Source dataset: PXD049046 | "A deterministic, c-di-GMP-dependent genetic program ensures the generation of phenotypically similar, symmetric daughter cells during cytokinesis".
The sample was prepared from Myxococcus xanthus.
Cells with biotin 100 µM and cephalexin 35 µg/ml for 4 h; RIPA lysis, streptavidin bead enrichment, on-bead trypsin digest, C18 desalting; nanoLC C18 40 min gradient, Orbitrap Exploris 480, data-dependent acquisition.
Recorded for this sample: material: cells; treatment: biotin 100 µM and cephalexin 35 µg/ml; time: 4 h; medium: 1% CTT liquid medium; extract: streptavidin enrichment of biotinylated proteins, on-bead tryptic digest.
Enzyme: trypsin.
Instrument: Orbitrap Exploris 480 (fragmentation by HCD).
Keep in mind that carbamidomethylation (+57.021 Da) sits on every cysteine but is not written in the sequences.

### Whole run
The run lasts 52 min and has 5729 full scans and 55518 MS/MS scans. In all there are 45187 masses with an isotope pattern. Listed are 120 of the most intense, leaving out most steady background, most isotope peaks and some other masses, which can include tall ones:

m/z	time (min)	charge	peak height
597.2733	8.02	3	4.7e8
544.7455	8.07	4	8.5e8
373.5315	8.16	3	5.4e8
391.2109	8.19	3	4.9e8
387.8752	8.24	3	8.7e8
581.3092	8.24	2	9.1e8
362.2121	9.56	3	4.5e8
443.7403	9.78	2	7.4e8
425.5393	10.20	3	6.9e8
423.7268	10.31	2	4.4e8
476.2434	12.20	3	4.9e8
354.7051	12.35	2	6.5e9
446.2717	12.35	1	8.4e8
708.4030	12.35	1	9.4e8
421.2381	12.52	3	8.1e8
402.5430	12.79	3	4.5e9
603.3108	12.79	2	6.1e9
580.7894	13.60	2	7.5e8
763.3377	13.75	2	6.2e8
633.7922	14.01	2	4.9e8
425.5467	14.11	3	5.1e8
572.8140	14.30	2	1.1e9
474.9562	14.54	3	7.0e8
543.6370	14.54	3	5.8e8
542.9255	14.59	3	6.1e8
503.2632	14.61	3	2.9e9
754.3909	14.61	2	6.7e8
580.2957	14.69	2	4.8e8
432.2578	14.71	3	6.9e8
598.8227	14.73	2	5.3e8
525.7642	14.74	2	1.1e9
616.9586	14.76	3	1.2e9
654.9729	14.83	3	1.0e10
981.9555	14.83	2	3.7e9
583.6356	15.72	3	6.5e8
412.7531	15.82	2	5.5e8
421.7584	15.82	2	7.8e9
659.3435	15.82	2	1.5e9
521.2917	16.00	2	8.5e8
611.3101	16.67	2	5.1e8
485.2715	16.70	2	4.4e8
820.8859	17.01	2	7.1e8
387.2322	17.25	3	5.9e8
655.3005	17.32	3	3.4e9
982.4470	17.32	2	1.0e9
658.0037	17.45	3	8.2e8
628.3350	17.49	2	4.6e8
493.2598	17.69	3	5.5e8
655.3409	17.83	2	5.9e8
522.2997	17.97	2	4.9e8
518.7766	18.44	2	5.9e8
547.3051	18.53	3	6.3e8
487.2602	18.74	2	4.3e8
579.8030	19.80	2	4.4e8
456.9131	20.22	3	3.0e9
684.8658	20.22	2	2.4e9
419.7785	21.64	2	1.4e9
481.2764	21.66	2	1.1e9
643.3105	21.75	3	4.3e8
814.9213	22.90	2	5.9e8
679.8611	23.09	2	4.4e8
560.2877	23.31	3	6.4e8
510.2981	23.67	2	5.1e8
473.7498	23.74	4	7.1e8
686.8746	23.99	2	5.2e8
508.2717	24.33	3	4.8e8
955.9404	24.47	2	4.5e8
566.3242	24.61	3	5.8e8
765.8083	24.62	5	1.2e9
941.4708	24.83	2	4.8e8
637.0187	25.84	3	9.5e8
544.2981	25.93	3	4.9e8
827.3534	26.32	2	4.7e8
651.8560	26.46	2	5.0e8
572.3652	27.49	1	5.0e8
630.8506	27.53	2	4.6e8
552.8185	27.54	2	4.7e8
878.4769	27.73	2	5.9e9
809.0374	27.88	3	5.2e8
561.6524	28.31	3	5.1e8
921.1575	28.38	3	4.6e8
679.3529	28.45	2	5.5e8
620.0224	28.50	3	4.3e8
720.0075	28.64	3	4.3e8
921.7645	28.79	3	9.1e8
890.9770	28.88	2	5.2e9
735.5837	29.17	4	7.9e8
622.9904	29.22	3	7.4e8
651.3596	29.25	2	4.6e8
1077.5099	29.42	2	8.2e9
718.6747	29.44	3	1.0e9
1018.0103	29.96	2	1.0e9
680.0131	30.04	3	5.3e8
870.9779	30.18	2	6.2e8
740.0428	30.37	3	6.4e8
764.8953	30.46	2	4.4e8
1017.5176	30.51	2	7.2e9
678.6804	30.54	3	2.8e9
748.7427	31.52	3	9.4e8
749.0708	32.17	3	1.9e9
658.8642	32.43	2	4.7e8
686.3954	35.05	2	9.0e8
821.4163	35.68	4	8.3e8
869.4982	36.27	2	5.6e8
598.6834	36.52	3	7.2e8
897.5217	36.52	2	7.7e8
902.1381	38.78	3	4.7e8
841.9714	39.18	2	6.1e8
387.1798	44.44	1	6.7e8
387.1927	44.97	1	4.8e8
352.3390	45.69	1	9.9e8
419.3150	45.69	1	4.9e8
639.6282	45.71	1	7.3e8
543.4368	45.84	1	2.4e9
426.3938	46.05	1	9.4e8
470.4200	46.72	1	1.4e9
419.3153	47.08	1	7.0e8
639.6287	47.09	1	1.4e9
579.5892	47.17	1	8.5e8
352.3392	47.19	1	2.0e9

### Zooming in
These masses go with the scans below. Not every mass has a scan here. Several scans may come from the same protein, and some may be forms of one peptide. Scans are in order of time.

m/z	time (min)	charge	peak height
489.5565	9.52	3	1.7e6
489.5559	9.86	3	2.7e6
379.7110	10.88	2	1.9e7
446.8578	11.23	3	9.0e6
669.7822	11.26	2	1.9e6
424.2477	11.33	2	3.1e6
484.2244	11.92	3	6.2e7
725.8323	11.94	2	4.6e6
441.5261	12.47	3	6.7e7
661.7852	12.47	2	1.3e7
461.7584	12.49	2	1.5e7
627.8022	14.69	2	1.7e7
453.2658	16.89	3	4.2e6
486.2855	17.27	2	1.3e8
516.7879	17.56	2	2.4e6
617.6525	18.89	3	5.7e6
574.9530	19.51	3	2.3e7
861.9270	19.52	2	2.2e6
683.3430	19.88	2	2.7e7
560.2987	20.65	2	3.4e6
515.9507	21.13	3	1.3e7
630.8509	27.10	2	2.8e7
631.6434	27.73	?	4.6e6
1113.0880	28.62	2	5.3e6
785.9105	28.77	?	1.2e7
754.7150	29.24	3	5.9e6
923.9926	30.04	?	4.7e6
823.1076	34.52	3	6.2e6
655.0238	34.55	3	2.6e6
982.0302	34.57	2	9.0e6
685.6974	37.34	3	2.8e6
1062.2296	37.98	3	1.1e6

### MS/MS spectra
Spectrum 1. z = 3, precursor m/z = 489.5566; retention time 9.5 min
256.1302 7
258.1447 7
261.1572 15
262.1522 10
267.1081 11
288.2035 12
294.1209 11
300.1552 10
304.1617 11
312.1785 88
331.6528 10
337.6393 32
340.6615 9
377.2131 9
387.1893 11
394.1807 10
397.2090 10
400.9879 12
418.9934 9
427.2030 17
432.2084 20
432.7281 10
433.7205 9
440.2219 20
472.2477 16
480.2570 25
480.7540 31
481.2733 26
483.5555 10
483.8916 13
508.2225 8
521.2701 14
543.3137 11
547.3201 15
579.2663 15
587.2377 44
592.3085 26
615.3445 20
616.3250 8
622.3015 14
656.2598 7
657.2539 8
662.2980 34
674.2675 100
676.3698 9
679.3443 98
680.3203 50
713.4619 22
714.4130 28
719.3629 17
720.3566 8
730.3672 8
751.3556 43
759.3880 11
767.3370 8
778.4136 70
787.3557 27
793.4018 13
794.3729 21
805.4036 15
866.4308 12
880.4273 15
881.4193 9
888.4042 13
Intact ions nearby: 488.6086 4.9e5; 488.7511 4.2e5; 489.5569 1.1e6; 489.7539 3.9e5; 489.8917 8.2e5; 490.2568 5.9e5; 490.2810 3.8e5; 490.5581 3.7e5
Fragment matches: 294.1209 (y4 2+) | 312.1785 (y2) | 331.6528 (b6-H2O 2+) | 337.6393 (y5 2+) | 340.6615 (b6 2+) | 394.1807 (y6 2+) | 427.2030 (y3) | 432.2084 (b8-NH3 2+) | 483.5555 (prec-H2O 3+) | 483.8916 (prec-H2O 3+ M+1) | 508.2225 (b4) | 579.2663 (b5) | 587.2377 (y4) | 656.2598 (y5-H2O) | 657.2539 (y5-NH3) | 662.2980 (b6-H2O) | 674.2675 (y5) | 680.3203 (b6) | 787.3557 (y6) | 793.4018 (b7) | 880.4273 (b8) | 888.4042 (y7)
Possible identities:
  KMM(ox)TATLSCDHR (prob. 65%)
  KM(ox)MTATLSCDHR (prob. 30%)
The doubt is over which residue is modified.
Another precursor seems to contribute: AEVSAQM(ox)VK/2 at m/z 489.75, with 300.1552 (b3) | 387.1893 (b4) | 679.3443 (y6) | 778.4136 (y7)

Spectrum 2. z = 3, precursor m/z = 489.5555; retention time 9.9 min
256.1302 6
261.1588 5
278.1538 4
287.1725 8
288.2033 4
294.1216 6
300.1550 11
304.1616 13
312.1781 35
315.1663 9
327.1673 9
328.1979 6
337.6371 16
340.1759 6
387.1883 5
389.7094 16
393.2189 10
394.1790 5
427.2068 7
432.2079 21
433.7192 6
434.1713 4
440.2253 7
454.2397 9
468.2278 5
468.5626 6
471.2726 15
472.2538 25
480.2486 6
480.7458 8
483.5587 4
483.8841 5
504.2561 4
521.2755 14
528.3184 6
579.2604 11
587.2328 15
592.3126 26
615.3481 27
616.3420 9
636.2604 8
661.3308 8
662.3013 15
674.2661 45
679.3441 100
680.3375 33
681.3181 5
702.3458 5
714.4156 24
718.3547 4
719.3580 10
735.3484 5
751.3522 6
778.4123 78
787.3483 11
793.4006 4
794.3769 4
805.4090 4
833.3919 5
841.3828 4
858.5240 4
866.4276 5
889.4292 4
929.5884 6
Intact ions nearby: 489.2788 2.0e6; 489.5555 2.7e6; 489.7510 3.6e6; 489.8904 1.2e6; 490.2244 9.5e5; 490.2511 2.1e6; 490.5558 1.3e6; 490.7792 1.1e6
Fragment matches: 294.1216 (y4 2+) | 312.1781 (y2) | 337.6371 (y5 2+) | 394.1790 (y6 2+) | 427.2068 (y3) | 432.2079 (b8-NH3 2+) | 483.5587 (prec-H2O 3+) | 483.8841 (prec-NH3 3+) | 579.2604 (b5) | 587.2328 (y4) | 662.3013 (b6-H2O) | 674.2661 (y5) | 787.3483 (y6) | 793.4006 (b7)
Possible identities:
  KMM(ox)TATLSCDHR (prob. 70%)
  KM(ox)MTATLSCDHR (prob. 30%)
The doubt is over which residue is modified.
Another precursor seems to contribute: AEVSAQM(ox)VK/2 at m/z 489.75, with 300.1550 (b3) | 387.1883 (b4) | 393.2189 (y3) | 521.2755 (y4) | 592.3126 (y5) | 679.3441 (y6) | 778.4123 (y7)

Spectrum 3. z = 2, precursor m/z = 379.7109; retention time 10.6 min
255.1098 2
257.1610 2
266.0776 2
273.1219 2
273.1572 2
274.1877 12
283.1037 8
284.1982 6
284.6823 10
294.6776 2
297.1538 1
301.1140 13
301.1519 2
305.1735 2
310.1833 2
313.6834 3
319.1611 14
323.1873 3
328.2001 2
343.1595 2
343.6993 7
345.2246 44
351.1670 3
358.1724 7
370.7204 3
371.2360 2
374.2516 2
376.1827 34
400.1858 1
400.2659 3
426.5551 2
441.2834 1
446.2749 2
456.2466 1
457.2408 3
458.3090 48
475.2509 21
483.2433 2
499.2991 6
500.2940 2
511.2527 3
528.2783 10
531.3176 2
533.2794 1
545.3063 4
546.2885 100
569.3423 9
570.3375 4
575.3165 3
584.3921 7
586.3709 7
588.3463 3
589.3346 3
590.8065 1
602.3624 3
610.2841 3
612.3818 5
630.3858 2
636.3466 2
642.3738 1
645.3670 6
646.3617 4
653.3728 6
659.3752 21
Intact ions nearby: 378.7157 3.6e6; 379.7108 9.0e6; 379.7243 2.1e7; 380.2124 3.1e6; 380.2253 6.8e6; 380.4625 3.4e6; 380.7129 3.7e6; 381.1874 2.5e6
Fragment matches: 257.1610 (y2-NH3) | 273.1219 (a3) | 274.1877 (y2) | 283.1037 (b3-H2O) | 284.1982 (internal LAV) | 301.1140 (b3) | 313.6834 (y6-NH3 2+) | 328.2001 (y3-NH3) | 345.2246 (y3) | 441.2834 (y4-NH3) | 458.3090 (y4) | 569.3423 (y5-NH3) | 586.3709 (y5)
Possible identities:
  DGQLAVR (prob. 99%)

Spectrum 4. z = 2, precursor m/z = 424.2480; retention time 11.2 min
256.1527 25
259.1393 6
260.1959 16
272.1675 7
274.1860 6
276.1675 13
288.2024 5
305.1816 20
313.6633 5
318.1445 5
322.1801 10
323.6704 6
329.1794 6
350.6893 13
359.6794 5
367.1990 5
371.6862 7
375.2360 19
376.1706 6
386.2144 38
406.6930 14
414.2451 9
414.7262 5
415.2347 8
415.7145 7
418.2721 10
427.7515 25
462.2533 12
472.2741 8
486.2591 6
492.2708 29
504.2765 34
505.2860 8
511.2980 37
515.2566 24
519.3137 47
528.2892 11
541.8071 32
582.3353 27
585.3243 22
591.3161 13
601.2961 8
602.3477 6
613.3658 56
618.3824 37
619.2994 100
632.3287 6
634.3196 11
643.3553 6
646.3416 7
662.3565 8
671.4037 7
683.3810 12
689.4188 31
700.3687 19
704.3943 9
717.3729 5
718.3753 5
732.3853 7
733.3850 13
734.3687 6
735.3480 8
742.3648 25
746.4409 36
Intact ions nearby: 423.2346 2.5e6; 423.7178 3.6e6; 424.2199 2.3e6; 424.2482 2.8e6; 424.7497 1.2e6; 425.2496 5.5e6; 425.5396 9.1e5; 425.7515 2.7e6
Fragment matches: 305.1816 (y3) | 329.1794 (b4) | 519.3137 (y5) | 618.3824 (y6) | 671.4037 (y7-H2O) | 689.4188 (y7) | 746.4409 (y8)
Possible identities:
  TGAVTLSAK (prob. 99%)

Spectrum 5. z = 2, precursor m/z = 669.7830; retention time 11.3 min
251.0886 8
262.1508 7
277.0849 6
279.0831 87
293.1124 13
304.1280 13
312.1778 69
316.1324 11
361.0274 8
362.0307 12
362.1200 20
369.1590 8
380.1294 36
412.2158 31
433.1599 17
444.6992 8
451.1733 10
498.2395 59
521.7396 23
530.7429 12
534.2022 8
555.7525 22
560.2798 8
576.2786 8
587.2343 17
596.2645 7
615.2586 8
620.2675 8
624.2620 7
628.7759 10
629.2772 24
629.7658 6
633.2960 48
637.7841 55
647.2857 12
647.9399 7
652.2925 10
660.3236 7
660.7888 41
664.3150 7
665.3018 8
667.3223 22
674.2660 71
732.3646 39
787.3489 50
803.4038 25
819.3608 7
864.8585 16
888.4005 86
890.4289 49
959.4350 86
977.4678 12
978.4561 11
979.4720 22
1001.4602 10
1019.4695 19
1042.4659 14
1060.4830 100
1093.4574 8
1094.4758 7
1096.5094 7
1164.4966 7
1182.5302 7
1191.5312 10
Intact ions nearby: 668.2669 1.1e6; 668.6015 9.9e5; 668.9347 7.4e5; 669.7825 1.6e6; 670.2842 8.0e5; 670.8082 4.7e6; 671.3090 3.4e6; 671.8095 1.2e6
Fragment matches: 251.0886 (a2) | 279.0831 (b2) | 312.1778 (y2) | 316.1324 (b3-CH4SO) | 362.1200 (b3-H2O) | 380.1294 (b3) | 433.1599 (b4-H2O) | 444.6992 (y7 2+) | 451.1733 (b4) | 521.7396 (y9-H2O 2+) | 530.7429 (y9 2+) | 534.2022 (b5-H2O) | 587.2343 (y4) | 596.2645 (y10 2+) | 637.7841 (prec-CH4SO 2+) | 647.2857 (b6-H2O) | 665.3018 (b6) | 674.2660 (y5) | 787.3489 (y6) | 888.4005 (y7) | 959.4350 (y8) | 1042.4659 (y9-H2O) | 1060.4830 (y9) | 1191.5312 (y10)
Possible identities:
  M(ox)MTATLSCDHR (prob. 95%)

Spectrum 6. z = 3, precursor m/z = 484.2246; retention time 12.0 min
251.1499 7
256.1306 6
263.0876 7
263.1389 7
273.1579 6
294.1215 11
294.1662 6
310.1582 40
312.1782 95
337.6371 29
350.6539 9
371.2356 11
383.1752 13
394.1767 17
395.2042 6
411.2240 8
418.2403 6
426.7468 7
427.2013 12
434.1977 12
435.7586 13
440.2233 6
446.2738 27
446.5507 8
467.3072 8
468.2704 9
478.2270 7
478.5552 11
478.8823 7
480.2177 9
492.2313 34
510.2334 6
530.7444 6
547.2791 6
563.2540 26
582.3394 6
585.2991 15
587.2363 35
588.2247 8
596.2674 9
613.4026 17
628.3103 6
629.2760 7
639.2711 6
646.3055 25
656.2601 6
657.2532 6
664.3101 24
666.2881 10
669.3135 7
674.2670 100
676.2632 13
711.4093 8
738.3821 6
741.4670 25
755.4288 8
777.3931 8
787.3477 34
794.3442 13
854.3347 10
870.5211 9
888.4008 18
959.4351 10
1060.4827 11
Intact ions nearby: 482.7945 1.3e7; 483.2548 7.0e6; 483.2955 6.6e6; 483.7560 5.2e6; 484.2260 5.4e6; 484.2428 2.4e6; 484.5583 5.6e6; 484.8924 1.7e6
Against scan 5, the neutral mass is about 112.10 Da heavier. The peaks in common include scan 5's y4, y5, y6, y7, y8, y9, y9 2+ and y10 2+. Shifted by that mass: scan 5's b3 to 492.2313 (b4 here), b6 to 777.3931 (b7 here).
Fragment matches: 263.0876 (internal MM) | 294.1215 (y4 2+) | 294.1662 (y2-H2O) | 312.1782 (y2) | 337.6371 (y5 2+) | 394.1767 (y6 2+) | 427.2013 (y3) | 478.2270 (prec-H2O 3+) | 478.5552 (prec-NH3 3+) | 480.2177 (y8 2+) | 492.2313 (b4) | 530.7444 (y9 2+) | 587.2363 (y4) | 596.2674 (y10 2+) | 646.3055 (b6-H2O) | 656.2601 (y5-H2O) | 664.3101 (b6) | 674.2670 (y5) | 777.3931 (b7) | 787.3477 (y6) | 888.4008 (y7) | 959.4351 (y8) | 1060.4827 (y9)
Possible identities:
  KMMTATLSCDHR (prob. 99%)

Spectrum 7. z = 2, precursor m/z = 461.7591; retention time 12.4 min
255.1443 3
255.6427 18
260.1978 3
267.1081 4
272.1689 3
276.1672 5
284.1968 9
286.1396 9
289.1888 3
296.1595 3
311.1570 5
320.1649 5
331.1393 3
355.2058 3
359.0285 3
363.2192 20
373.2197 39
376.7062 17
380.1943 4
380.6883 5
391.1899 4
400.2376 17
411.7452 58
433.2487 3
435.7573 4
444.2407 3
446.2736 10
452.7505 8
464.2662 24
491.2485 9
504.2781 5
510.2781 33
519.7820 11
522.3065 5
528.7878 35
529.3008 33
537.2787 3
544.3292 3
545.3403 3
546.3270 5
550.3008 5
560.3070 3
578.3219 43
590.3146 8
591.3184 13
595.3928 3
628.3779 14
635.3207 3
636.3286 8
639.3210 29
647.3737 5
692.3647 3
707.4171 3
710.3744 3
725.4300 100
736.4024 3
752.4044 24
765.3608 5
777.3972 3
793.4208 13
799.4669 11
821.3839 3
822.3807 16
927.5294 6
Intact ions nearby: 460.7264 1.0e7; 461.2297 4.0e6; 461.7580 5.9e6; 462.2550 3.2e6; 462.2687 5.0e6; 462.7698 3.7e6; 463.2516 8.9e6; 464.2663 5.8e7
Fragment matches: 255.6427 (y4 2+) | 276.1672 (y2) | 284.1968 (b3) | 311.1570 (y5-H2O 2+) | 320.1649 (y5 2+) | 355.2058 (y3-H2O) | 373.2197 (y3) | 376.7062 (y6 2+) | 380.1943 (internal LEH) | 433.2487 (y7 2+) | 452.7505 (prec-H2O 2+) | 510.2781 (y4) | 522.3065 (a5) | 550.3008 (b5) | 639.3210 (y5) | 752.4044 (y6)
Possible identities:
  GLLEHPTR (prob. 99%)
Another precursor seems to contribute: SGWVSDAAK/2 at m/z 460.73, with 289.1888 (y3) | 331.1393 (b3) | 491.2485 (y5) | 590.3146 (y6)

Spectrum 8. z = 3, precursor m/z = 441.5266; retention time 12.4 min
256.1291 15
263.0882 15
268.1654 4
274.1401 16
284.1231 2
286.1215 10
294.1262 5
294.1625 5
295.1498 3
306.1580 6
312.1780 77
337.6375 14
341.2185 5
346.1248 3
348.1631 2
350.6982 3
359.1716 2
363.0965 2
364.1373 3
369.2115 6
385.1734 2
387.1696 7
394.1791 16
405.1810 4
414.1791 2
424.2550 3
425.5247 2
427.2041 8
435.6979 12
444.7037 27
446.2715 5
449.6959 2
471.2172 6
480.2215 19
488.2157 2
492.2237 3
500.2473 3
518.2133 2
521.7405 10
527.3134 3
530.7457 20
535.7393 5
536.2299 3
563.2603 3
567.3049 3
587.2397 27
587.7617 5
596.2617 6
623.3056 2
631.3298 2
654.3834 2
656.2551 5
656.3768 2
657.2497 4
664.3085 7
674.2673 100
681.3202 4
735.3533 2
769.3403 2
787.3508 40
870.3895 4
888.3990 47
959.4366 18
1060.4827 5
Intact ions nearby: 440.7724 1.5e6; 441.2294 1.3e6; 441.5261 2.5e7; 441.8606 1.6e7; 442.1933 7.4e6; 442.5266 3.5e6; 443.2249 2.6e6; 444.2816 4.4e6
Relative to scan 5, this peptide measures about 15.99 Da lighter. Recurring here: that scan's y5, y6, y7, y7 2+, y8, y9, y9 2+ and y10 2+. Shifted by that mass: that scan's b2 to 263.0882, b3 to 364.1373.
Fragment matches: 256.1291 (internal TAT-H2O) | 263.0882 (b2) | 274.1401 (internal TAT) | 295.1498 (y2-NH3) | 312.1780 (y2) | 337.6375 (y5 2+) | 346.1248 (b3-H2O) | 363.0965 (internal SCD) | 364.1373 (b3) | 385.1734 (y6-H2O 2+) | 394.1791 (y6 2+) | 405.1810 (internal MTAT) | 427.2041 (y3) | 435.6979 (y7-H2O 2+) | 444.7037 (y7 2+) | 471.2172 (y8-H2O 2+) | 480.2215 (y8 2+) | 518.2133 (b5-H2O) | 521.7405 (y9-H2O 2+) | 530.7457 (y9 2+) | 587.2397 (y4) | 596.2617 (y10 2+) | 656.2551 (y5-H2O) | 674.2673 (y5) | 769.3403 (y6-H2O) | 787.3508 (y6) | 870.3895 (y7-H2O) | 888.3990 (y7) | 959.4366 (y8) | 1060.4827 (y9)
Possible identities:
  MMTATLSCDHR (prob. 99%)

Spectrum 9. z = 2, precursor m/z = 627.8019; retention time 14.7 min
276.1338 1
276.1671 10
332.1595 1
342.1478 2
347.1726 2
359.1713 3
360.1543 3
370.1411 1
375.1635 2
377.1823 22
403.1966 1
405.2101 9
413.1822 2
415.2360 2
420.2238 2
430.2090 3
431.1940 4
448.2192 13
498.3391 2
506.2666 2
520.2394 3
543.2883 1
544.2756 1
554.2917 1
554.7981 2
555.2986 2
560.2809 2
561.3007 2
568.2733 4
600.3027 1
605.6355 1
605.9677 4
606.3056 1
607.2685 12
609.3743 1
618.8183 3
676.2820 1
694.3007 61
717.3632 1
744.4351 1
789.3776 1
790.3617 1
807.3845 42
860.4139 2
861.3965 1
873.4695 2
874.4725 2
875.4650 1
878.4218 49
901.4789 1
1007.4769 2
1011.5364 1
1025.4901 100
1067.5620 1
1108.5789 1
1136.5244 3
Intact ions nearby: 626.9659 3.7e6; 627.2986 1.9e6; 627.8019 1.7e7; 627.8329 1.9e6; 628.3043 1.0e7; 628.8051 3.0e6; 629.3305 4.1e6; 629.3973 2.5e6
Fragment matches: 276.1338 (internal QF) | 276.1671 (y2) | 347.1726 (internal QFA) | 359.1713 (b3-H2O) | 360.1543 (b3-NH3) | 377.1823 (b3) | 405.2101 (y3) | 420.2238 (a4) | 430.2090 (b4-H2O) | 431.1940 (b4-NH3) | 448.2192 (b4) | 520.2394 (y4) | 543.2883 (b5-H2O) | 544.2756 (b5-NH3) | 561.3007 (b5) | 568.2733 (y10-H2O 2+) | 607.2685 (y5) | 694.3007 (y6) | 717.3632 (b7-H2O) | 789.3776 (y7-H2O) | 790.3617 (y7-NH3) | 807.3845 (y7) | 860.4139 (y8-H2O) | 861.3965 (y8-NH3) | 878.4218 (y8) | 1007.4769 (y9-H2O) | 1025.4901 (y9) | 1136.5244 (y10-NH3)
Possible identities:
  TQFAISSDETR (prob. 99%)

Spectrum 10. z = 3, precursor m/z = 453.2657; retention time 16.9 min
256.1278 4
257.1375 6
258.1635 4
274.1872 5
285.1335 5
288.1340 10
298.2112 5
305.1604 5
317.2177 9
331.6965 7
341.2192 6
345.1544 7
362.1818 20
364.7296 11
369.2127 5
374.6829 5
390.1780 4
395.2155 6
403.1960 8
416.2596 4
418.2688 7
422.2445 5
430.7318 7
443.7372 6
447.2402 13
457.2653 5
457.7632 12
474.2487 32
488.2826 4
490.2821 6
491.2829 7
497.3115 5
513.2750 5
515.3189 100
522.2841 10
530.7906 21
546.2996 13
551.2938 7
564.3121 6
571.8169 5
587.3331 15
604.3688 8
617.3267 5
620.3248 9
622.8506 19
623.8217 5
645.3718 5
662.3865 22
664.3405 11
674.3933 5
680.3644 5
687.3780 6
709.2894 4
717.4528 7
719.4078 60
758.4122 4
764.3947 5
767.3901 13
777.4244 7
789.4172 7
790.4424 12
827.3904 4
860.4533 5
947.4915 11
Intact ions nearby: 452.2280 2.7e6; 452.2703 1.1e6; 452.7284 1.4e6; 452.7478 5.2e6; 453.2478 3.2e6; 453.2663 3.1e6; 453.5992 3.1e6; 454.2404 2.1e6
Fragment matches: 274.1872 (y2) | 298.2112 (b3) | 395.2155 (y7 2+) | 430.7318 (y8 2+) | 474.2487 (y9 2+) | 530.7906 (y10 2+) | 546.2996 (y5) | 587.3331 (y11 2+) | 622.8506 (y12 2+) | 674.3933 (y6) | 789.4172 (y7) | 860.4533 (y8) | 947.4915 (y9)
Possible identities:
  IALLSADKSNAVR (prob. 99%)
Another precursor seems to contribute: GGAGFPTGLK/2 at m/z 452.75, with 317.2177 (y3) | 390.1780 (b5) | 418.2688 (y4) | 515.3189 (y5) | 662.3865 (y6) | 719.4078 (y7) | 790.4424 (y8)

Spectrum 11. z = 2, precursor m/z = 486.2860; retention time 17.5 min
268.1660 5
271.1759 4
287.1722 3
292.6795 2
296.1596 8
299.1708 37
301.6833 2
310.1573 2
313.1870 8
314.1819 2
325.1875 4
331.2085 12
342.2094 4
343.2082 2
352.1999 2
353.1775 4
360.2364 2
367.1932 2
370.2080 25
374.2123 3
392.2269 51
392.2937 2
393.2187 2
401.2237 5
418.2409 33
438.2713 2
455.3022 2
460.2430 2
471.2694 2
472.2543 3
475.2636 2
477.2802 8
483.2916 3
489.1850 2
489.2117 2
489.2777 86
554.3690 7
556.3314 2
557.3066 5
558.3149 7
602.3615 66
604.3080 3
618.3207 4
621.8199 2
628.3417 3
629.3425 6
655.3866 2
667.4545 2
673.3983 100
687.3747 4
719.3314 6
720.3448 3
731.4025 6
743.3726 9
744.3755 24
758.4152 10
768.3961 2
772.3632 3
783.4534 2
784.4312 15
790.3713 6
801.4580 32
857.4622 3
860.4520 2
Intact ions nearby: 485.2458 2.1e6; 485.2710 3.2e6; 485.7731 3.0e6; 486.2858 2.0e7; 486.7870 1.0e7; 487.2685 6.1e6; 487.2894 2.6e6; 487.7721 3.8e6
Fragment matches: 271.1759 (a3) | 292.6795 (y6-H2O 2+) | 299.1708 (b3) | 301.6833 (y6 2+) | 313.1870 (internal LQA) | 314.1819 (y3-NH3) | 331.2085 (y3) | 352.1999 (b4-H2O) | 353.1775 (b4-NH3) | 370.2080 (b4) | 392.2269 (y8-H2O 2+) | 418.2409 (y4) | 471.2694 (y5-H2O) | 472.2543 (y5-NH3) | 477.2802 (prec-H2O 2+) | 483.2916 (b5) | 489.2777 (y5) | 602.3615 (y6) | 655.3866 (y7-H2O) | 673.3983 (y7) | 783.4534 (y8-H2O) | 784.4312 (y8-NH3) | 801.4580 (y8)
Possible identities:
  GLQAIASGVR (prob. 99%)

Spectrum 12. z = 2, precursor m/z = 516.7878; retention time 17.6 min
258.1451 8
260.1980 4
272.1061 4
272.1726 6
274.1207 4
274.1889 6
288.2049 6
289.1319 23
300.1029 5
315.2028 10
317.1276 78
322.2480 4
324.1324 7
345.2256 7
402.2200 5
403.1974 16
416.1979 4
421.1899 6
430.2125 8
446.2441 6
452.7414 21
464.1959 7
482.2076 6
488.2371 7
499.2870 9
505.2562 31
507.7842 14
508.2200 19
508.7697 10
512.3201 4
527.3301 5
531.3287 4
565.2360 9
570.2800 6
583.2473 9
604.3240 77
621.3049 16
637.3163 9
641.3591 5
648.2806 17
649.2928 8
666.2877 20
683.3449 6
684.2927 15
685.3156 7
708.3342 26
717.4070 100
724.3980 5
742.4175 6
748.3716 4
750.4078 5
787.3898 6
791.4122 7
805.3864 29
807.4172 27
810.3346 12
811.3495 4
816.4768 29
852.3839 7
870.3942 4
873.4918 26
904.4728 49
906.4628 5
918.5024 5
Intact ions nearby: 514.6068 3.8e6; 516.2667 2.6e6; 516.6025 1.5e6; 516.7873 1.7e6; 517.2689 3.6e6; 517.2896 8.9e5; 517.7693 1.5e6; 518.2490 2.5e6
Fragment matches: 289.1319 (y2-NH3) | 452.7414 (y8 2+) | 507.7842 (prec-H2O 2+) | 637.3163 (y5) | 750.4078 (y6) | 807.4172 (y7) | 904.4728 (y8)
Possible identities:
  KPGLTMVMR (prob. 99%)
Another precursor seems to contribute: CGVIVCGIR/2 at m/z 517.27, with 288.2049 (y2) | 317.1276 (b3) | 345.2256 (y3) | 430.2125 (b4) | 505.2562 (y4) | 604.3240 (y5) | 717.4070 (y6) | 816.4768 (y7) | 873.4918 (y8)

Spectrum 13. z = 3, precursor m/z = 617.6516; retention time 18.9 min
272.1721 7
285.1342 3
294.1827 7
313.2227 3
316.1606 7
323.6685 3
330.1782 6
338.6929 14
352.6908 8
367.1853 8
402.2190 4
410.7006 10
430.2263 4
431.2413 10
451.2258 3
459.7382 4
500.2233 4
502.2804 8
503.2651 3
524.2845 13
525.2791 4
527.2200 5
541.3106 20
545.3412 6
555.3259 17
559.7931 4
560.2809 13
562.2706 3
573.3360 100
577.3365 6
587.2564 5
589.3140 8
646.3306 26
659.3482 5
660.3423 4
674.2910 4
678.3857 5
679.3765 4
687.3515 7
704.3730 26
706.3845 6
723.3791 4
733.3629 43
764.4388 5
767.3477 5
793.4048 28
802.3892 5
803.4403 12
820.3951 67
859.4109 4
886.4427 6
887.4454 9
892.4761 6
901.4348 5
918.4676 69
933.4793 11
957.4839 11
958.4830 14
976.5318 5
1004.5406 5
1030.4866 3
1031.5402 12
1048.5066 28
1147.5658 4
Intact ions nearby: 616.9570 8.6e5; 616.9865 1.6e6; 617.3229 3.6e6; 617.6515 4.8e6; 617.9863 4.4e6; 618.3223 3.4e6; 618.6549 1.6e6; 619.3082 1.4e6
Fragment matches: 285.1342 (internal HF) | 294.1827 (y2) | 313.2227 (b3) | 323.6685 (y6 2+) | 352.6908 (b6 2+) | 367.1853 (y7 2+) | 402.2190 (b7 2+) | 410.7006 (y8 2+) | 431.2413 (y3) | 451.2258 (b8-NH3 2+) | 459.7382 (b8 2+) | 502.2804 (y4) | 524.2845 (b5-NH3) | 541.3106 (b5) | 559.7931 (b10 2+) | 589.3140 (y5) | 646.3306 (y6) | 687.3515 (b6-NH3) | 704.3730 (b6) | 733.3629 (y7) | 802.3892 (y8-H2O) | 803.4403 (b7) | 820.3951 (y8) | 901.4348 (b8-NH3) | 918.4676 (b8) | 933.4793 (y9) | 1030.4866 (y10-H2O) | 1031.5402 (b9) | 1048.5066 (y10) | 1147.5658 (y11)
Possible identities:
  KLANNYVDISSGSAHFK (prob. 99%)

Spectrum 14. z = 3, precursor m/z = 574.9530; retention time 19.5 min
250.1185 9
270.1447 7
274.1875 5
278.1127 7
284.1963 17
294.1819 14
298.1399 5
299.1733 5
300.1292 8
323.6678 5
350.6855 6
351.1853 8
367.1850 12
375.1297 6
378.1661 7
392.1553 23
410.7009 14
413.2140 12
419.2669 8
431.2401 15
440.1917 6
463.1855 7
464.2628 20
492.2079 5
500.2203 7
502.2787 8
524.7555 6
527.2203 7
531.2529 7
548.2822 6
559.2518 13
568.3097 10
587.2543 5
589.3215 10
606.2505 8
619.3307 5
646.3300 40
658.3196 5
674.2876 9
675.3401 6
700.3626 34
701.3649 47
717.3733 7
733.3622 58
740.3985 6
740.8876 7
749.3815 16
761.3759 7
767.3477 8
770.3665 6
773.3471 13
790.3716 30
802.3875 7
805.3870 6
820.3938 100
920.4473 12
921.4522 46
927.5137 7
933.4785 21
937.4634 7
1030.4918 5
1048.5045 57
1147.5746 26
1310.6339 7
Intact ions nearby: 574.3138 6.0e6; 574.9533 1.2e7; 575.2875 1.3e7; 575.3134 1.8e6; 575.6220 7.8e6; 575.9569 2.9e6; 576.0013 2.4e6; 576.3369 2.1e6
Against scan 13, the neutral mass is about 128.10 Da lighter. Shared peaks include scan 13's y6 2+, y7, y7 2+, y8, y8 2+, y9, y10 and y11. Moved by the same mass: that scan's b5 to 413.2140 (b4 here), b7 to 675.3401 (b6 here), b8 to 790.3716 (b7 here).
Fragment matches: 250.1185 (internal NY-CO) | 278.1127 (internal NY) | 294.1819 (y2) | 299.1733 (b3) | 300.1292 (internal ANN) | 323.6678 (y6 2+) | 367.1850 (y7 2+) | 378.1661 (internal YVD) | 392.1553 (internal NNY) | 410.7009 (y8 2+) | 413.2140 (b4) | 431.2401 (y3) | 492.2079 (internal NYVD) | 502.2787 (y4) | 524.7555 (y10 2+) | 559.2518 (b5-NH3) | 646.3300 (y6) | 658.3196 (b6-NH3) | 675.3401 (b6) | 733.3622 (y7) | 773.3471 (b7-NH3) | 790.3716 (b7) | 802.3875 (y8-H2O) | 805.3870 (y15 2+) | 820.3938 (y8) | 933.4785 (y9) | 1030.4918 (y10-H2O) | 1048.5045 (y10) | 1147.5746 (y11) | 1310.6339 (y12)
Possible identities:
  LANNYVDISSGSAHFK (prob. 99%)

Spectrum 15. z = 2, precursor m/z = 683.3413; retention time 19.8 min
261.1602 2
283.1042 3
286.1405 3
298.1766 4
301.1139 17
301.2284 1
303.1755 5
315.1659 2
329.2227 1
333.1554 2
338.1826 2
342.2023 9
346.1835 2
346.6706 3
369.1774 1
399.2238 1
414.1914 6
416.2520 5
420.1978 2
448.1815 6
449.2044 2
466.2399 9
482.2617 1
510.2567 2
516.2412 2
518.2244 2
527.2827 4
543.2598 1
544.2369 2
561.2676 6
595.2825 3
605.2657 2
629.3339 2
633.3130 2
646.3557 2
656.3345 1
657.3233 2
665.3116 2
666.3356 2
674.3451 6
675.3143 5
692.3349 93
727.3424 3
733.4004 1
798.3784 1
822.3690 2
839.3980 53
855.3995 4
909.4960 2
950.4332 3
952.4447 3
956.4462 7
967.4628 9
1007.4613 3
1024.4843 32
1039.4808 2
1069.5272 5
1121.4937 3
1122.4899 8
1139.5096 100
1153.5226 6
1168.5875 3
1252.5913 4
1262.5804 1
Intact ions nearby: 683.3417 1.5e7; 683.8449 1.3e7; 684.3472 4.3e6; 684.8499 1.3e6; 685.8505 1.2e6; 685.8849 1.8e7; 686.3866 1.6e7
Fragment matches: 286.1405 (internal IDG) | 301.1139 (internal DGQ) | 303.1755 (y2) | 333.1554 (internal GQF) | 342.2023 (b3) | 346.6706 (y5 2+) | 399.2238 (b4) | 448.1815 (internal DGQF) | 466.2399 (y3) | 510.2567 (b5-NH3) | 518.2244 (internal PEYQ) | 527.2827 (b5) | 595.2825 (y4) | 646.3557 (a6) | 656.3345 (b6-H2O) | 657.3233 (b6-NH3) | 674.3451 (b6) | 675.3143 (y5-NH3) | 692.3349 (y5) | 822.3690 (y6-NH3) | 839.3980 (y6) | 950.4332 (y7-NH3) | 967.4628 (y7) | 1007.4613 (y8-NH3) | 1024.4843 (y8) | 1121.4937 (y9-H2O) | 1122.4899 (y9-NH3) | 1139.5096 (y9) | 1252.5913 (y10)
Possible identities:
  LIDGQFPEYQR (prob. 99%)

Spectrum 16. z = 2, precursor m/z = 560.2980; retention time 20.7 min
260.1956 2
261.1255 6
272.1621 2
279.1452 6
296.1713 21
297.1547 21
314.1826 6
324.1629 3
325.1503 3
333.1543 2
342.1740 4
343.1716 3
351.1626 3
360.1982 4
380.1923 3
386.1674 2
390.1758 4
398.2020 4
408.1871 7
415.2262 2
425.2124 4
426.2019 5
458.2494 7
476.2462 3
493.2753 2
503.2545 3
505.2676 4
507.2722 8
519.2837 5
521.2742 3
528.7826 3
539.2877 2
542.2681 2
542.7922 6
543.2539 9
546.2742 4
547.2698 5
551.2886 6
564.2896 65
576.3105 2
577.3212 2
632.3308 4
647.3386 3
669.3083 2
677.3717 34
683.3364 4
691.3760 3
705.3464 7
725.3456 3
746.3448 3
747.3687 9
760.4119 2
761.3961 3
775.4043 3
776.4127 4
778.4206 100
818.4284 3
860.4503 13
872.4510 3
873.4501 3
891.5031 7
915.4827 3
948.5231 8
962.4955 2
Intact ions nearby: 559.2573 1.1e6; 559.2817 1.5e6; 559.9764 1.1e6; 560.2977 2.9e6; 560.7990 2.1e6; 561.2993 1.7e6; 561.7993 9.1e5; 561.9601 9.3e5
Fragment matches: 272.1621 (internal GIT) | 314.1826 (a4) | 324.1629 (b4-H2O) | 325.1503 (b4-NH3) | 333.1543 (internal FNA) | 342.1740 (b4) | 343.1716 (y3-NH3) | 360.1982 (y3) | 390.1758 (internal GFNA) | 425.2124 (b5-H2O) | 426.2019 (b5-NH3) | 507.2722 (y4) | 539.2877 (b6-NH3) | 551.2886 (prec-H2O 2+) | 564.2896 (y5) | 677.3717 (y6) | 761.3961 (y7-NH3) | 778.4206 (y7) | 891.5031 (y8) | 948.5231 (y9)
Possible identities:
  GNGITIGFNAR (prob. 99%)

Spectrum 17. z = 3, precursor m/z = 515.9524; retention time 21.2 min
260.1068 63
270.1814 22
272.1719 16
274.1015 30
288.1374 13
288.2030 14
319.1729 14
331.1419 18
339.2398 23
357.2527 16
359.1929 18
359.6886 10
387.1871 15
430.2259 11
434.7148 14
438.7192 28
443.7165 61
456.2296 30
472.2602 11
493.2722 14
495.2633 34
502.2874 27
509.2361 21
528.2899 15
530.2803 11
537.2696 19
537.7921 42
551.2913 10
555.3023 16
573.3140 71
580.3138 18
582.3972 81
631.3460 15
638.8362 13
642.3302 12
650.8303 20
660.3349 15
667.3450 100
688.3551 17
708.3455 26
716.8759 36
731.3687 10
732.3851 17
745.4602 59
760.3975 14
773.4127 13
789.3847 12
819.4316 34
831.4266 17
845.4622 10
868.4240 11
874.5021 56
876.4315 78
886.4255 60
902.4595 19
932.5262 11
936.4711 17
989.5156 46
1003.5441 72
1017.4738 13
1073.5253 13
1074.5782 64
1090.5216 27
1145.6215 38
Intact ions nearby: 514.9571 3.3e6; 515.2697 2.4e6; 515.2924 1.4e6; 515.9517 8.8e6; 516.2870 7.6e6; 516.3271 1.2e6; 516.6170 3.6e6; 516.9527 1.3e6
Fragment matches: 260.1068 (internal GMA) | 270.1814 (b3) | 288.1374 (internal VGM) | 331.1419 (internal GMAA) | 339.2398 (y3-H2O) | 357.2527 (y3) | 472.2602 (b5) | 493.2722 (y8-H2O 2+) | 537.7921 (y9 2+) | 573.3140 (y10 2+) | 582.3972 (y5) | 638.8362 (y11 2+) | 667.3450 (y12 2+) | 716.8759 (y13 2+) | 745.4602 (y6) | 874.5021 (y7) | 1003.5441 (y8) | 1074.5782 (y9) | 1145.6215 (y10)
Possible identities:
  IVGMAAEEYPKLPK (prob. 90%)
Another precursor seems to contribute: VASEGIIGTYVHSGR/3 at m/z 515.94, with 319.1729 (y3) | 387.1871 (b4) | 456.2296 (y4) | 555.3023 (y5) | 876.4315 (y8) | 989.5156 (y9)

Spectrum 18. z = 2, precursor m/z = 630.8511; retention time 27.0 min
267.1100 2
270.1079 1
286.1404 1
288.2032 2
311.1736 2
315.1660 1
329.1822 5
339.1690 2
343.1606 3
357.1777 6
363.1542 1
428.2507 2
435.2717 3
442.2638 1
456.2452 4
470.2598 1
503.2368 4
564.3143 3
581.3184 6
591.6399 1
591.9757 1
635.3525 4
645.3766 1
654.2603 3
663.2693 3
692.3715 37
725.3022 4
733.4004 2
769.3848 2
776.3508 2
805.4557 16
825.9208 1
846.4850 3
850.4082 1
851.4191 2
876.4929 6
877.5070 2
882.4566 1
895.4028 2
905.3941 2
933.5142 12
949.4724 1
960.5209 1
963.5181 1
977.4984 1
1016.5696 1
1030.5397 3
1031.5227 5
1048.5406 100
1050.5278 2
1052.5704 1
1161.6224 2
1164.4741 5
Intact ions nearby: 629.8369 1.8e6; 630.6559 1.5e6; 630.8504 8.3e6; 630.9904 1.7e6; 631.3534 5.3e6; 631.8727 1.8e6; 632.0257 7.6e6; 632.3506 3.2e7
Fragment matches: 286.1404 (internal IDG) | 288.2032 (y2) | 357.1777 (internal IDGA) | 428.2507 (a5) | 435.2717 (y3) | 456.2452 (b5) | 564.3143 (y4) | 581.3184 (y11 2+) | 635.3525 (y5) | 692.3715 (y6) | 805.4557 (y7) | 876.4929 (y8) | 933.5142 (y9) | 1030.5397 (y10-H2O) | 1031.5227 (y10-NH3) | 1048.5406 (y10) | 1161.6224 (y11)
Possible identities:
  VIDGAIGAEFLR (prob. 99%)

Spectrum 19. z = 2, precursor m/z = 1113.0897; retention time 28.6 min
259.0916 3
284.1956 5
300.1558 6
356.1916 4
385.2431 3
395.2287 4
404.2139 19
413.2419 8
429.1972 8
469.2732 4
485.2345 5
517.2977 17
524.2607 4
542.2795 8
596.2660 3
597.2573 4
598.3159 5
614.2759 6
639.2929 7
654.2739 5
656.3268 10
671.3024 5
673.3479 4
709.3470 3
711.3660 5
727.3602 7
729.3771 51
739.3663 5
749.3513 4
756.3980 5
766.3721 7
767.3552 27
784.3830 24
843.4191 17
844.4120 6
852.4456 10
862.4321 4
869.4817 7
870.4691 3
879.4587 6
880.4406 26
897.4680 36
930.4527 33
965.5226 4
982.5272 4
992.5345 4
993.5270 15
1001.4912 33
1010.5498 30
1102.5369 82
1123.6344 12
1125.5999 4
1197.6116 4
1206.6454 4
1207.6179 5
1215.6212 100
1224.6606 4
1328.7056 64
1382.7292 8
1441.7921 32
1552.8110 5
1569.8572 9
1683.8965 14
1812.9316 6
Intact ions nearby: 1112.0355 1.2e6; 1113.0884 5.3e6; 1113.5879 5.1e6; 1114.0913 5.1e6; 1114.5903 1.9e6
Fragment matches: 259.0916 (internal EE) | 284.1956 (b3) | 300.1558 (internal GLE) | 356.1916 (internal NQL) | 385.2431 (a4) | 395.2287 (b4-H2O) | 404.2139 (y4) | 413.2419 (b4) | 429.1972 (internal GLEE) | 469.2732 (internal NQLI) | 485.2345 (internal ENQL) | 517.2977 (y5) | 542.2795 (b5) | 639.2929 (b6-NH3) | 656.3268 (b6) | 711.3660 (y7-H2O) | 729.3771 (y7) | 766.3721 (b7-H2O) | 767.3552 (b7-NH3) | 784.3830 (b7) | 843.4191 (y8) | 879.4587 (b8-H2O) | 880.4406 (b8-NH3) | 897.4680 (b8) | 930.4527 (y9) | 992.5345 (b9-H2O) | 993.5270 (b9-NH3) | 1001.4912 (y10) | 1010.5498 (b9) | 1102.5369 (y11) | 1123.6344 (b10) | 1197.6116 (y12-H2O) | 1215.6212 (y12) | 1328.7056 (y13) | 1441.7921 (y14) | 1552.8110 (y15-NH3) | 1569.8572 (y15) | 1683.8965 (y16) | 1812.9316 (y17)
Possible identities:
  IGLEENQLIITASNPDLGEAK (prob. 99%)

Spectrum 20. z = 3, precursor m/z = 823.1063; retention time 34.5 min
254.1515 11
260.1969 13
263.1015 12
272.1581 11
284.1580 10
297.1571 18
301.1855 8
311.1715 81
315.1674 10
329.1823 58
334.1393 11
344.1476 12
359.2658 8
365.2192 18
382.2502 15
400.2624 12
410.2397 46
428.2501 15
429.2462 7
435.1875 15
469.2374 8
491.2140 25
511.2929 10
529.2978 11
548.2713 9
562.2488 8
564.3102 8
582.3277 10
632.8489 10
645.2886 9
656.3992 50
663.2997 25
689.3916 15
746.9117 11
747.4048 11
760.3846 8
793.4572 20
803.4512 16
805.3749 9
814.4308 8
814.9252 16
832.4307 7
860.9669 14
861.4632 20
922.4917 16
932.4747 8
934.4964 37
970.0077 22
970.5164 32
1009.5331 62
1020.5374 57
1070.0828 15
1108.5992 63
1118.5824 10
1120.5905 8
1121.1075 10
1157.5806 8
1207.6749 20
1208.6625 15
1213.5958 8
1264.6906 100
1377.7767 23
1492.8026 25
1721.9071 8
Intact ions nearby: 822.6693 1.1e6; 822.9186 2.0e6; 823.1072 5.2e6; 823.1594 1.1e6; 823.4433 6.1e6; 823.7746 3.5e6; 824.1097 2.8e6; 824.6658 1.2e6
Fragment matches: 260.1969 (y2) | 263.1015 (internal FD) | 301.1855 (a4) | 311.1715 (b4-H2O) | 329.1823 (b4) | 334.1393 (internal AFD) | 344.1476 (internal DLD) | 359.2658 (y3) | 410.2397 (b5-H2O) | 428.2501 (b5) | 435.1875 (internal TAFD) | 491.2140 (internal FDLD) | 511.2929 (b6-H2O) | 529.2978 (b6) | 582.3277 (b7-H2O) | 632.8489 (y12 2+) | 656.3992 (y6) | 689.3916 (y13 2+) | 746.9117 (y14 2+) | 747.4048 (b8) | 793.4572 (y7) | 803.4512 (y15 2+) | 860.9669 (y16 2+) | 861.4632 (y16 2+ M+1) | 922.4917 (y8) | 934.4964 (y17 2+) | 970.0077 (y18 2+) | 970.5164 (y18 2+ M+1) | 1009.5331 (y9) | 1020.5374 (y19 2+) | 1108.5992 (y10) | 1120.5905 (y21 2+) | 1207.6749 (y11) | 1264.6906 (y12) | 1377.7767 (y13) | 1492.8026 (y14)
Possible identities:
  GGITVTAFDLDIGVVSEHPAEVIK (prob. 99%)

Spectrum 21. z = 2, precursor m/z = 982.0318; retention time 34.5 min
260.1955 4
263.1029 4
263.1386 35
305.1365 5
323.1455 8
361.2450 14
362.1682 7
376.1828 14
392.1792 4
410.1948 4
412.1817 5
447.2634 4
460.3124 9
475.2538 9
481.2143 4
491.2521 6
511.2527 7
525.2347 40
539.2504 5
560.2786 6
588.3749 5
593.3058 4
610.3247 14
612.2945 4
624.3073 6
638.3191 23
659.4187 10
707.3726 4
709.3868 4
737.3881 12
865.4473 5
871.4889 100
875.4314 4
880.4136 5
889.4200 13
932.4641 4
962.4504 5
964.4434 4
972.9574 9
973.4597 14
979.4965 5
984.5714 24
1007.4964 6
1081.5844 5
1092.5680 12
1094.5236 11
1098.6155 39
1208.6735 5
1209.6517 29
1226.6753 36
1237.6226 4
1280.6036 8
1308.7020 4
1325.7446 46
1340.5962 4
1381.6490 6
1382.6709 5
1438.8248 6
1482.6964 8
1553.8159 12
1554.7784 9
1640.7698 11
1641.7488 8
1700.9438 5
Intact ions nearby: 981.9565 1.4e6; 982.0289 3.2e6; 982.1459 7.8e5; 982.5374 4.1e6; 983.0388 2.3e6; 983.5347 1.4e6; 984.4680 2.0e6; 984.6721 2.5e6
Fragment matches: 260.1955 (y2) | 263.1029 (internal FD) | 263.1386 (b2) | 361.2450 (y3) | 412.1817 (internal PDAQ) | 460.3124 (y4) | 475.2538 (internal VFDI) | 511.2527 (internal PDAQV) | 525.2347 (b4) | 588.3749 (y5) | 610.3247 (a5) | 638.3191 (b5) | 659.4187 (y6) | 737.3881 (b6) | 865.4473 (b7) | 871.4889 (y8) | 962.4504 (b8-NH3) | 979.4965 (b8) | 984.5714 (y9) | 1081.5844 (y10-NH3) | 1092.5680 (b9) | 1098.6155 (y10) | 1208.6735 (y11-H2O) | 1209.6517 (y11-NH3) | 1226.6753 (y11) | 1308.7020 (y12-NH3) | 1325.7446 (y12) | 1438.8248 (y13) | 1700.9438 (y15)
Possible identities:
  YVFDIVQNLPDAQVTLK (prob. 99%)
Another precursor seems to contribute: NAHSATTWSGQYVGGAEAR/2 at m/z 981.95, with 323.1455 (b3) | 481.2143 (b5) | 560.2786 (y6) | 1007.4964 (y10) | 1094.5236 (y11) | 1280.6036 (y12) | 1381.6490 (y13) | 1482.6964 (y14) | 1640.7698 (y16)

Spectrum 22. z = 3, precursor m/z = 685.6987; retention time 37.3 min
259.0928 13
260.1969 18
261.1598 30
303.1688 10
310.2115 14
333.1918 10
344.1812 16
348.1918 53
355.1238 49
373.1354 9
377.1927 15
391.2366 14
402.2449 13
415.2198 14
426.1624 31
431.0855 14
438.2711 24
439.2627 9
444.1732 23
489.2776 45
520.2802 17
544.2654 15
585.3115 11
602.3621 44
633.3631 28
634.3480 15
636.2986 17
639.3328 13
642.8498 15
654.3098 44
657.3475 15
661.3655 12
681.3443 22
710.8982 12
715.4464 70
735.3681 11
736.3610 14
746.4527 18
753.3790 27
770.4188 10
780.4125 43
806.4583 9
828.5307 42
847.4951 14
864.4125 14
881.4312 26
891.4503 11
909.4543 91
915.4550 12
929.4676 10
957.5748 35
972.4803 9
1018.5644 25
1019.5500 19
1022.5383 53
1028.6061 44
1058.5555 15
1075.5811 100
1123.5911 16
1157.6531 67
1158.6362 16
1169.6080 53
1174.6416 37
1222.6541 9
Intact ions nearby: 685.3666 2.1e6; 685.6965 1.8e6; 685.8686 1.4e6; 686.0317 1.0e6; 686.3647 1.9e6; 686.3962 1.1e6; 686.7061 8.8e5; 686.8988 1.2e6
Fragment matches: 259.0928 (b2) | 260.1969 (y2) | 310.2115 (internal PLV) | 355.1238 (b3-H2O) | 373.1354 (b3) | 391.2366 (y3) | 426.1624 (b4-H2O) | 438.2711 (internal PLVQ) | 444.1732 (b4) | 520.2802 (y4) | 633.3631 (y5) | 636.2986 (b6-H2O) | 642.8498 (y12-H2O 2+) | 654.3098 (b6) | 735.3681 (b7-H2O) | 746.4527 (y6) | 753.3790 (b7) | 806.4583 (y15 2+) | 847.4951 (y7) | 864.4125 (b8-NH3) | 881.4312 (b8) | 1018.5644 (y9) | 1058.5555 (y10-NH3) | 1075.5811 (y10) | 1174.6416 (y11)
Possible identities:
  EENAPLVQVGGNTLLEMIK (prob. 99%)
Another precursor seems to contribute: TLEAEILLSAVGR/2 at m/z 686.40, with 344.1812 (b3) | 402.2449 (y4) | 415.2198 (b4) | 489.2776 (y5) | 544.2654 (b5) | 602.3621 (y6) | 657.3475 (b6) | 715.4464 (y7) | 828.5307 (y8) | 957.5748 (y9) | 1028.6061 (y10) | 1157.6531 (y11)

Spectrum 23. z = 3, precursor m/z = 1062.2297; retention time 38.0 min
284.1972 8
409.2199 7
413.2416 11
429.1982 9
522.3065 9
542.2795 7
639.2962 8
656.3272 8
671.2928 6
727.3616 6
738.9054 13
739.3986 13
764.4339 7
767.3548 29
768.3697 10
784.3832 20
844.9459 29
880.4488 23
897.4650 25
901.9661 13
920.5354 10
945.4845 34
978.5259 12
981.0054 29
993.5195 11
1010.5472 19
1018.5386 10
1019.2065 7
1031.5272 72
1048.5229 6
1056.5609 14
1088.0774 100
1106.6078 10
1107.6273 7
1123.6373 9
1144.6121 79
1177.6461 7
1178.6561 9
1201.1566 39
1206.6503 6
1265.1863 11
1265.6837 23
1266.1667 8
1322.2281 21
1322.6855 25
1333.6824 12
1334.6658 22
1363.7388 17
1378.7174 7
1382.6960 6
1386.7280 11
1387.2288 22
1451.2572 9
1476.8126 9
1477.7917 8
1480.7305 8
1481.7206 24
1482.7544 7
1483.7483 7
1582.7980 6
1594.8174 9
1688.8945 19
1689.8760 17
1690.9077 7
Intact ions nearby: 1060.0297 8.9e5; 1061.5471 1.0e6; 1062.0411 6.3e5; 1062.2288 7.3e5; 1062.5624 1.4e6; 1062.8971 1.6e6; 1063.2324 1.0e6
Against scan 19, this peptide measures about 959.50 Da heavier. Shared peaks include scan 19's b3, b4, b5, b6, b7, b8, b9 and b10. Shifted by that mass: scan 19's y4 to 1363.7388 (y12 here), y5 to 1476.8126 (y13 here), y7 to 1688.8945 (y15 here).
Fragment matches: 284.1972 (b3) | 409.2199 (y3) | 413.2416 (b4) | 429.1982 (internal GLEE) | 522.3065 (y4) | 542.2795 (b5) | 639.2962 (b6-NH3) | 656.3272 (b6) | 738.9054 (y13 2+) | 764.4339 (y6) | 767.3548 (b7-NH3) | 784.3832 (b7) | 844.9459 (y15 2+) | 880.4488 (b8-NH3) | 897.4650 (b8) | 901.9661 (y16 2+) | 945.4845 (y17 2+) | 978.5259 (y8) | 981.0054 (y18 2+) | 993.5195 (b9-NH3) | 1010.5472 (b9) | 1031.5272 (y19 2+) | 1056.5609 (prec-NH3 3+) | 1088.0774 (y20 2+) | 1106.6078 (y9) | 1123.6373 (b10) | 1144.6121 (y21 2+) | 1177.6461 (y10) | 1178.6561 (y10 M+1) | 1201.1566 (y22 2+) | 1265.1863 (y23 2+) | 1265.6837 (y23 2+ M+1) | 1322.2281 (y24 2+) | 1363.7388 (y12) | 1386.7280 (y25 2+) | 1387.2288 (y25 2+ M+1) | 1451.2572 (y26 2+) | 1476.8126 (y13) | 1688.8945 (y15)
Possible identities:
  IGLEENQLIITASNPDLGEAKDVLELAYR (prob. 99%)

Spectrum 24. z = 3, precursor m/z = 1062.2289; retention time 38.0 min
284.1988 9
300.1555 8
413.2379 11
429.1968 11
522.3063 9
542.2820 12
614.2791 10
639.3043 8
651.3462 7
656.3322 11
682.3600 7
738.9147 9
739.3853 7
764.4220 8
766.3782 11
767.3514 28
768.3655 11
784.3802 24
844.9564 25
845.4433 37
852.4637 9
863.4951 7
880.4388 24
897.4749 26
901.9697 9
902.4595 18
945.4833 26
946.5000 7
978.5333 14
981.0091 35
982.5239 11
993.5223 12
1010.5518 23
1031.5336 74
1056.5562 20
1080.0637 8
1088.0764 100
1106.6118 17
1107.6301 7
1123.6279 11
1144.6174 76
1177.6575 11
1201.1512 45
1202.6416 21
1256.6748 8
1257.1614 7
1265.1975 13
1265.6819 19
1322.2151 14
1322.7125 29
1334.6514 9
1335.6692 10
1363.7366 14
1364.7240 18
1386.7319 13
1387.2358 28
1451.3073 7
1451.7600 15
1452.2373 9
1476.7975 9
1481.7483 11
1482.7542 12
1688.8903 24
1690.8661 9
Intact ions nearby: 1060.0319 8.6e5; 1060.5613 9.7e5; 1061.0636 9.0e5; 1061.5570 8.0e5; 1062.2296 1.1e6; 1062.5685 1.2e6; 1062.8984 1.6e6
Same precursor as scan 23 and at about the same time. Recurring here: scan 23's y18 2+, y19 2+, y20 2+, y21 2+, y22 2+, y23 2+, y24 2+ and y25 2+.
Fragment matches: 284.1988 (b3) | 300.1555 (internal GLE) | 413.2379 (b4) | 429.1968 (internal GLEE) | 522.3063 (y4) | 542.2820 (b5) | 639.3043 (b6-NH3) | 651.3462 (y5) | 656.3322 (b6) | 682.3600 (y12 2+) | 738.9147 (y13 2+) | 764.4220 (y6) | 766.3782 (b7-H2O) | 767.3514 (b7-NH3) | 784.3802 (b7) | 844.9564 (y15 2+) | 863.4951 (y7) | 880.4388 (b8-NH3) | 897.4749 (b8) | 901.9697 (y16 2+) | 945.4833 (y17 2+) | 978.5333 (y8) | 981.0091 (y18 2+) | 993.5223 (b9-NH3) | 1010.5518 (b9) | 1031.5336 (y19 2+) | 1056.5562 (prec-NH3 3+) | 1088.0764 (y20 2+) | 1106.6118 (y9) | 1123.6279 (b10) | 1144.6174 (y21 2+) | 1177.6575 (y10) | 1201.1512 (y22 2+) | 1256.6748 (y23-NH3 2+) | 1265.1975 (y23 2+) | 1322.2151 (y24 2+) | 1322.7125 (y24 2+ M+1) | 1363.7366 (y12) | 1364.7240 (b13-H2O) | 1386.7319 (y25 2+) | 1387.2358 (y25 2+ M+1) | 1476.7975 (y13) | 1688.8903 (y15) | 1690.8661 (b16-H2O)
Possible identities:
  IGLEENQLIITASNPDLGEAKDVLELAYR (prob. 99%)

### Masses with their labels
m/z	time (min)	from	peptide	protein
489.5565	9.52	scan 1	KMM(ox)TATLSCDHR (site uncertain)	pdhC
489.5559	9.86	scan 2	KMM(ox)TATLSCDHR (site uncertain)	pdhC
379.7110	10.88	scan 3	DGQLAVR	pdhC
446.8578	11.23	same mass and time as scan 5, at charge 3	M(ox)MTATLSCDHR	pdhC
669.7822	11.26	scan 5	M(ox)MTATLSCDHR	pdhC
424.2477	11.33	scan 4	TGAVTLSAK	dnaN
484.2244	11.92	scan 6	KMMTATLSCDHR	pdhC
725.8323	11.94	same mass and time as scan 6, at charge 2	KMMTATLSCDHR	pdhC
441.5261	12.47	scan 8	MMTATLSCDHR	pdhC
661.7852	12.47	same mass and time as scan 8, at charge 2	MMTATLSCDHR	pdhC
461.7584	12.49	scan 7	GLLEHPTR	pdhC
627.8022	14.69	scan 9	TQFAISSDETR	dnaN
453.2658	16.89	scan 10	IALLSADKSNAVR	dnaN
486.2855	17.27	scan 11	GLQAIASGVR	pdhC
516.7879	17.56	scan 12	KPGLTMVMR	dnaN
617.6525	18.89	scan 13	KLANNYVDISSGSAHFK	dnaN
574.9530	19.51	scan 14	LANNYVDISSGSAHFK	dnaN
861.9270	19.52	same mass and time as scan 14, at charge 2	LANNYVDISSGSAHFK	dnaN
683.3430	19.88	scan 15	LIDGQFPEYQR	dnaN
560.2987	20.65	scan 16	GNGITIGFNAR	dnaN
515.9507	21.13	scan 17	IVGMAAEEYPKLPK	dnaN
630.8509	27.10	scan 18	VIDGAIGAEFLR	pdhC
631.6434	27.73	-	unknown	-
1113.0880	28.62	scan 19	IGLEENQLIITASNPDLGEAK	dnaN
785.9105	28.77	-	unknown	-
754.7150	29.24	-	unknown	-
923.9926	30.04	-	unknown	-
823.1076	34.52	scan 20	GGITVTAFDLDIGVVSEHPAEVIK	dnaN
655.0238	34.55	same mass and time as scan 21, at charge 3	YVFDIVQNLPDAQVTLK	dnaN
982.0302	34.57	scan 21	YVFDIVQNLPDAQVTLK	dnaN
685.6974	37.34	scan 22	EENAPLVQVGGNTLLEMIK	dnaN
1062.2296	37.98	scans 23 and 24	IGLEENQLIITASNPDLGEAKDVLELAYR	dnaN

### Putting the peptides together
- Scans 1, 2, 3, 5, 6, 7, 8, 11 and 18: 6 peptides of Acetyltransferase component of pyruvate dehydrogenase complex (pdhC, Q1D8Y6). These scans cover residues 415-424, 483-513 and 517-524 of its 527 residues.
- Scans 4, 9, 10, 12, 13, 14, 15, 16, 17, 19, 20, 21, 22, 23 and 24: 14 peptides of Beta sliding clamp (dnaN, Q1DFQ6). These scans cover residues 40-139, 141-151, 229-248 and 272-324 of its 368 residues.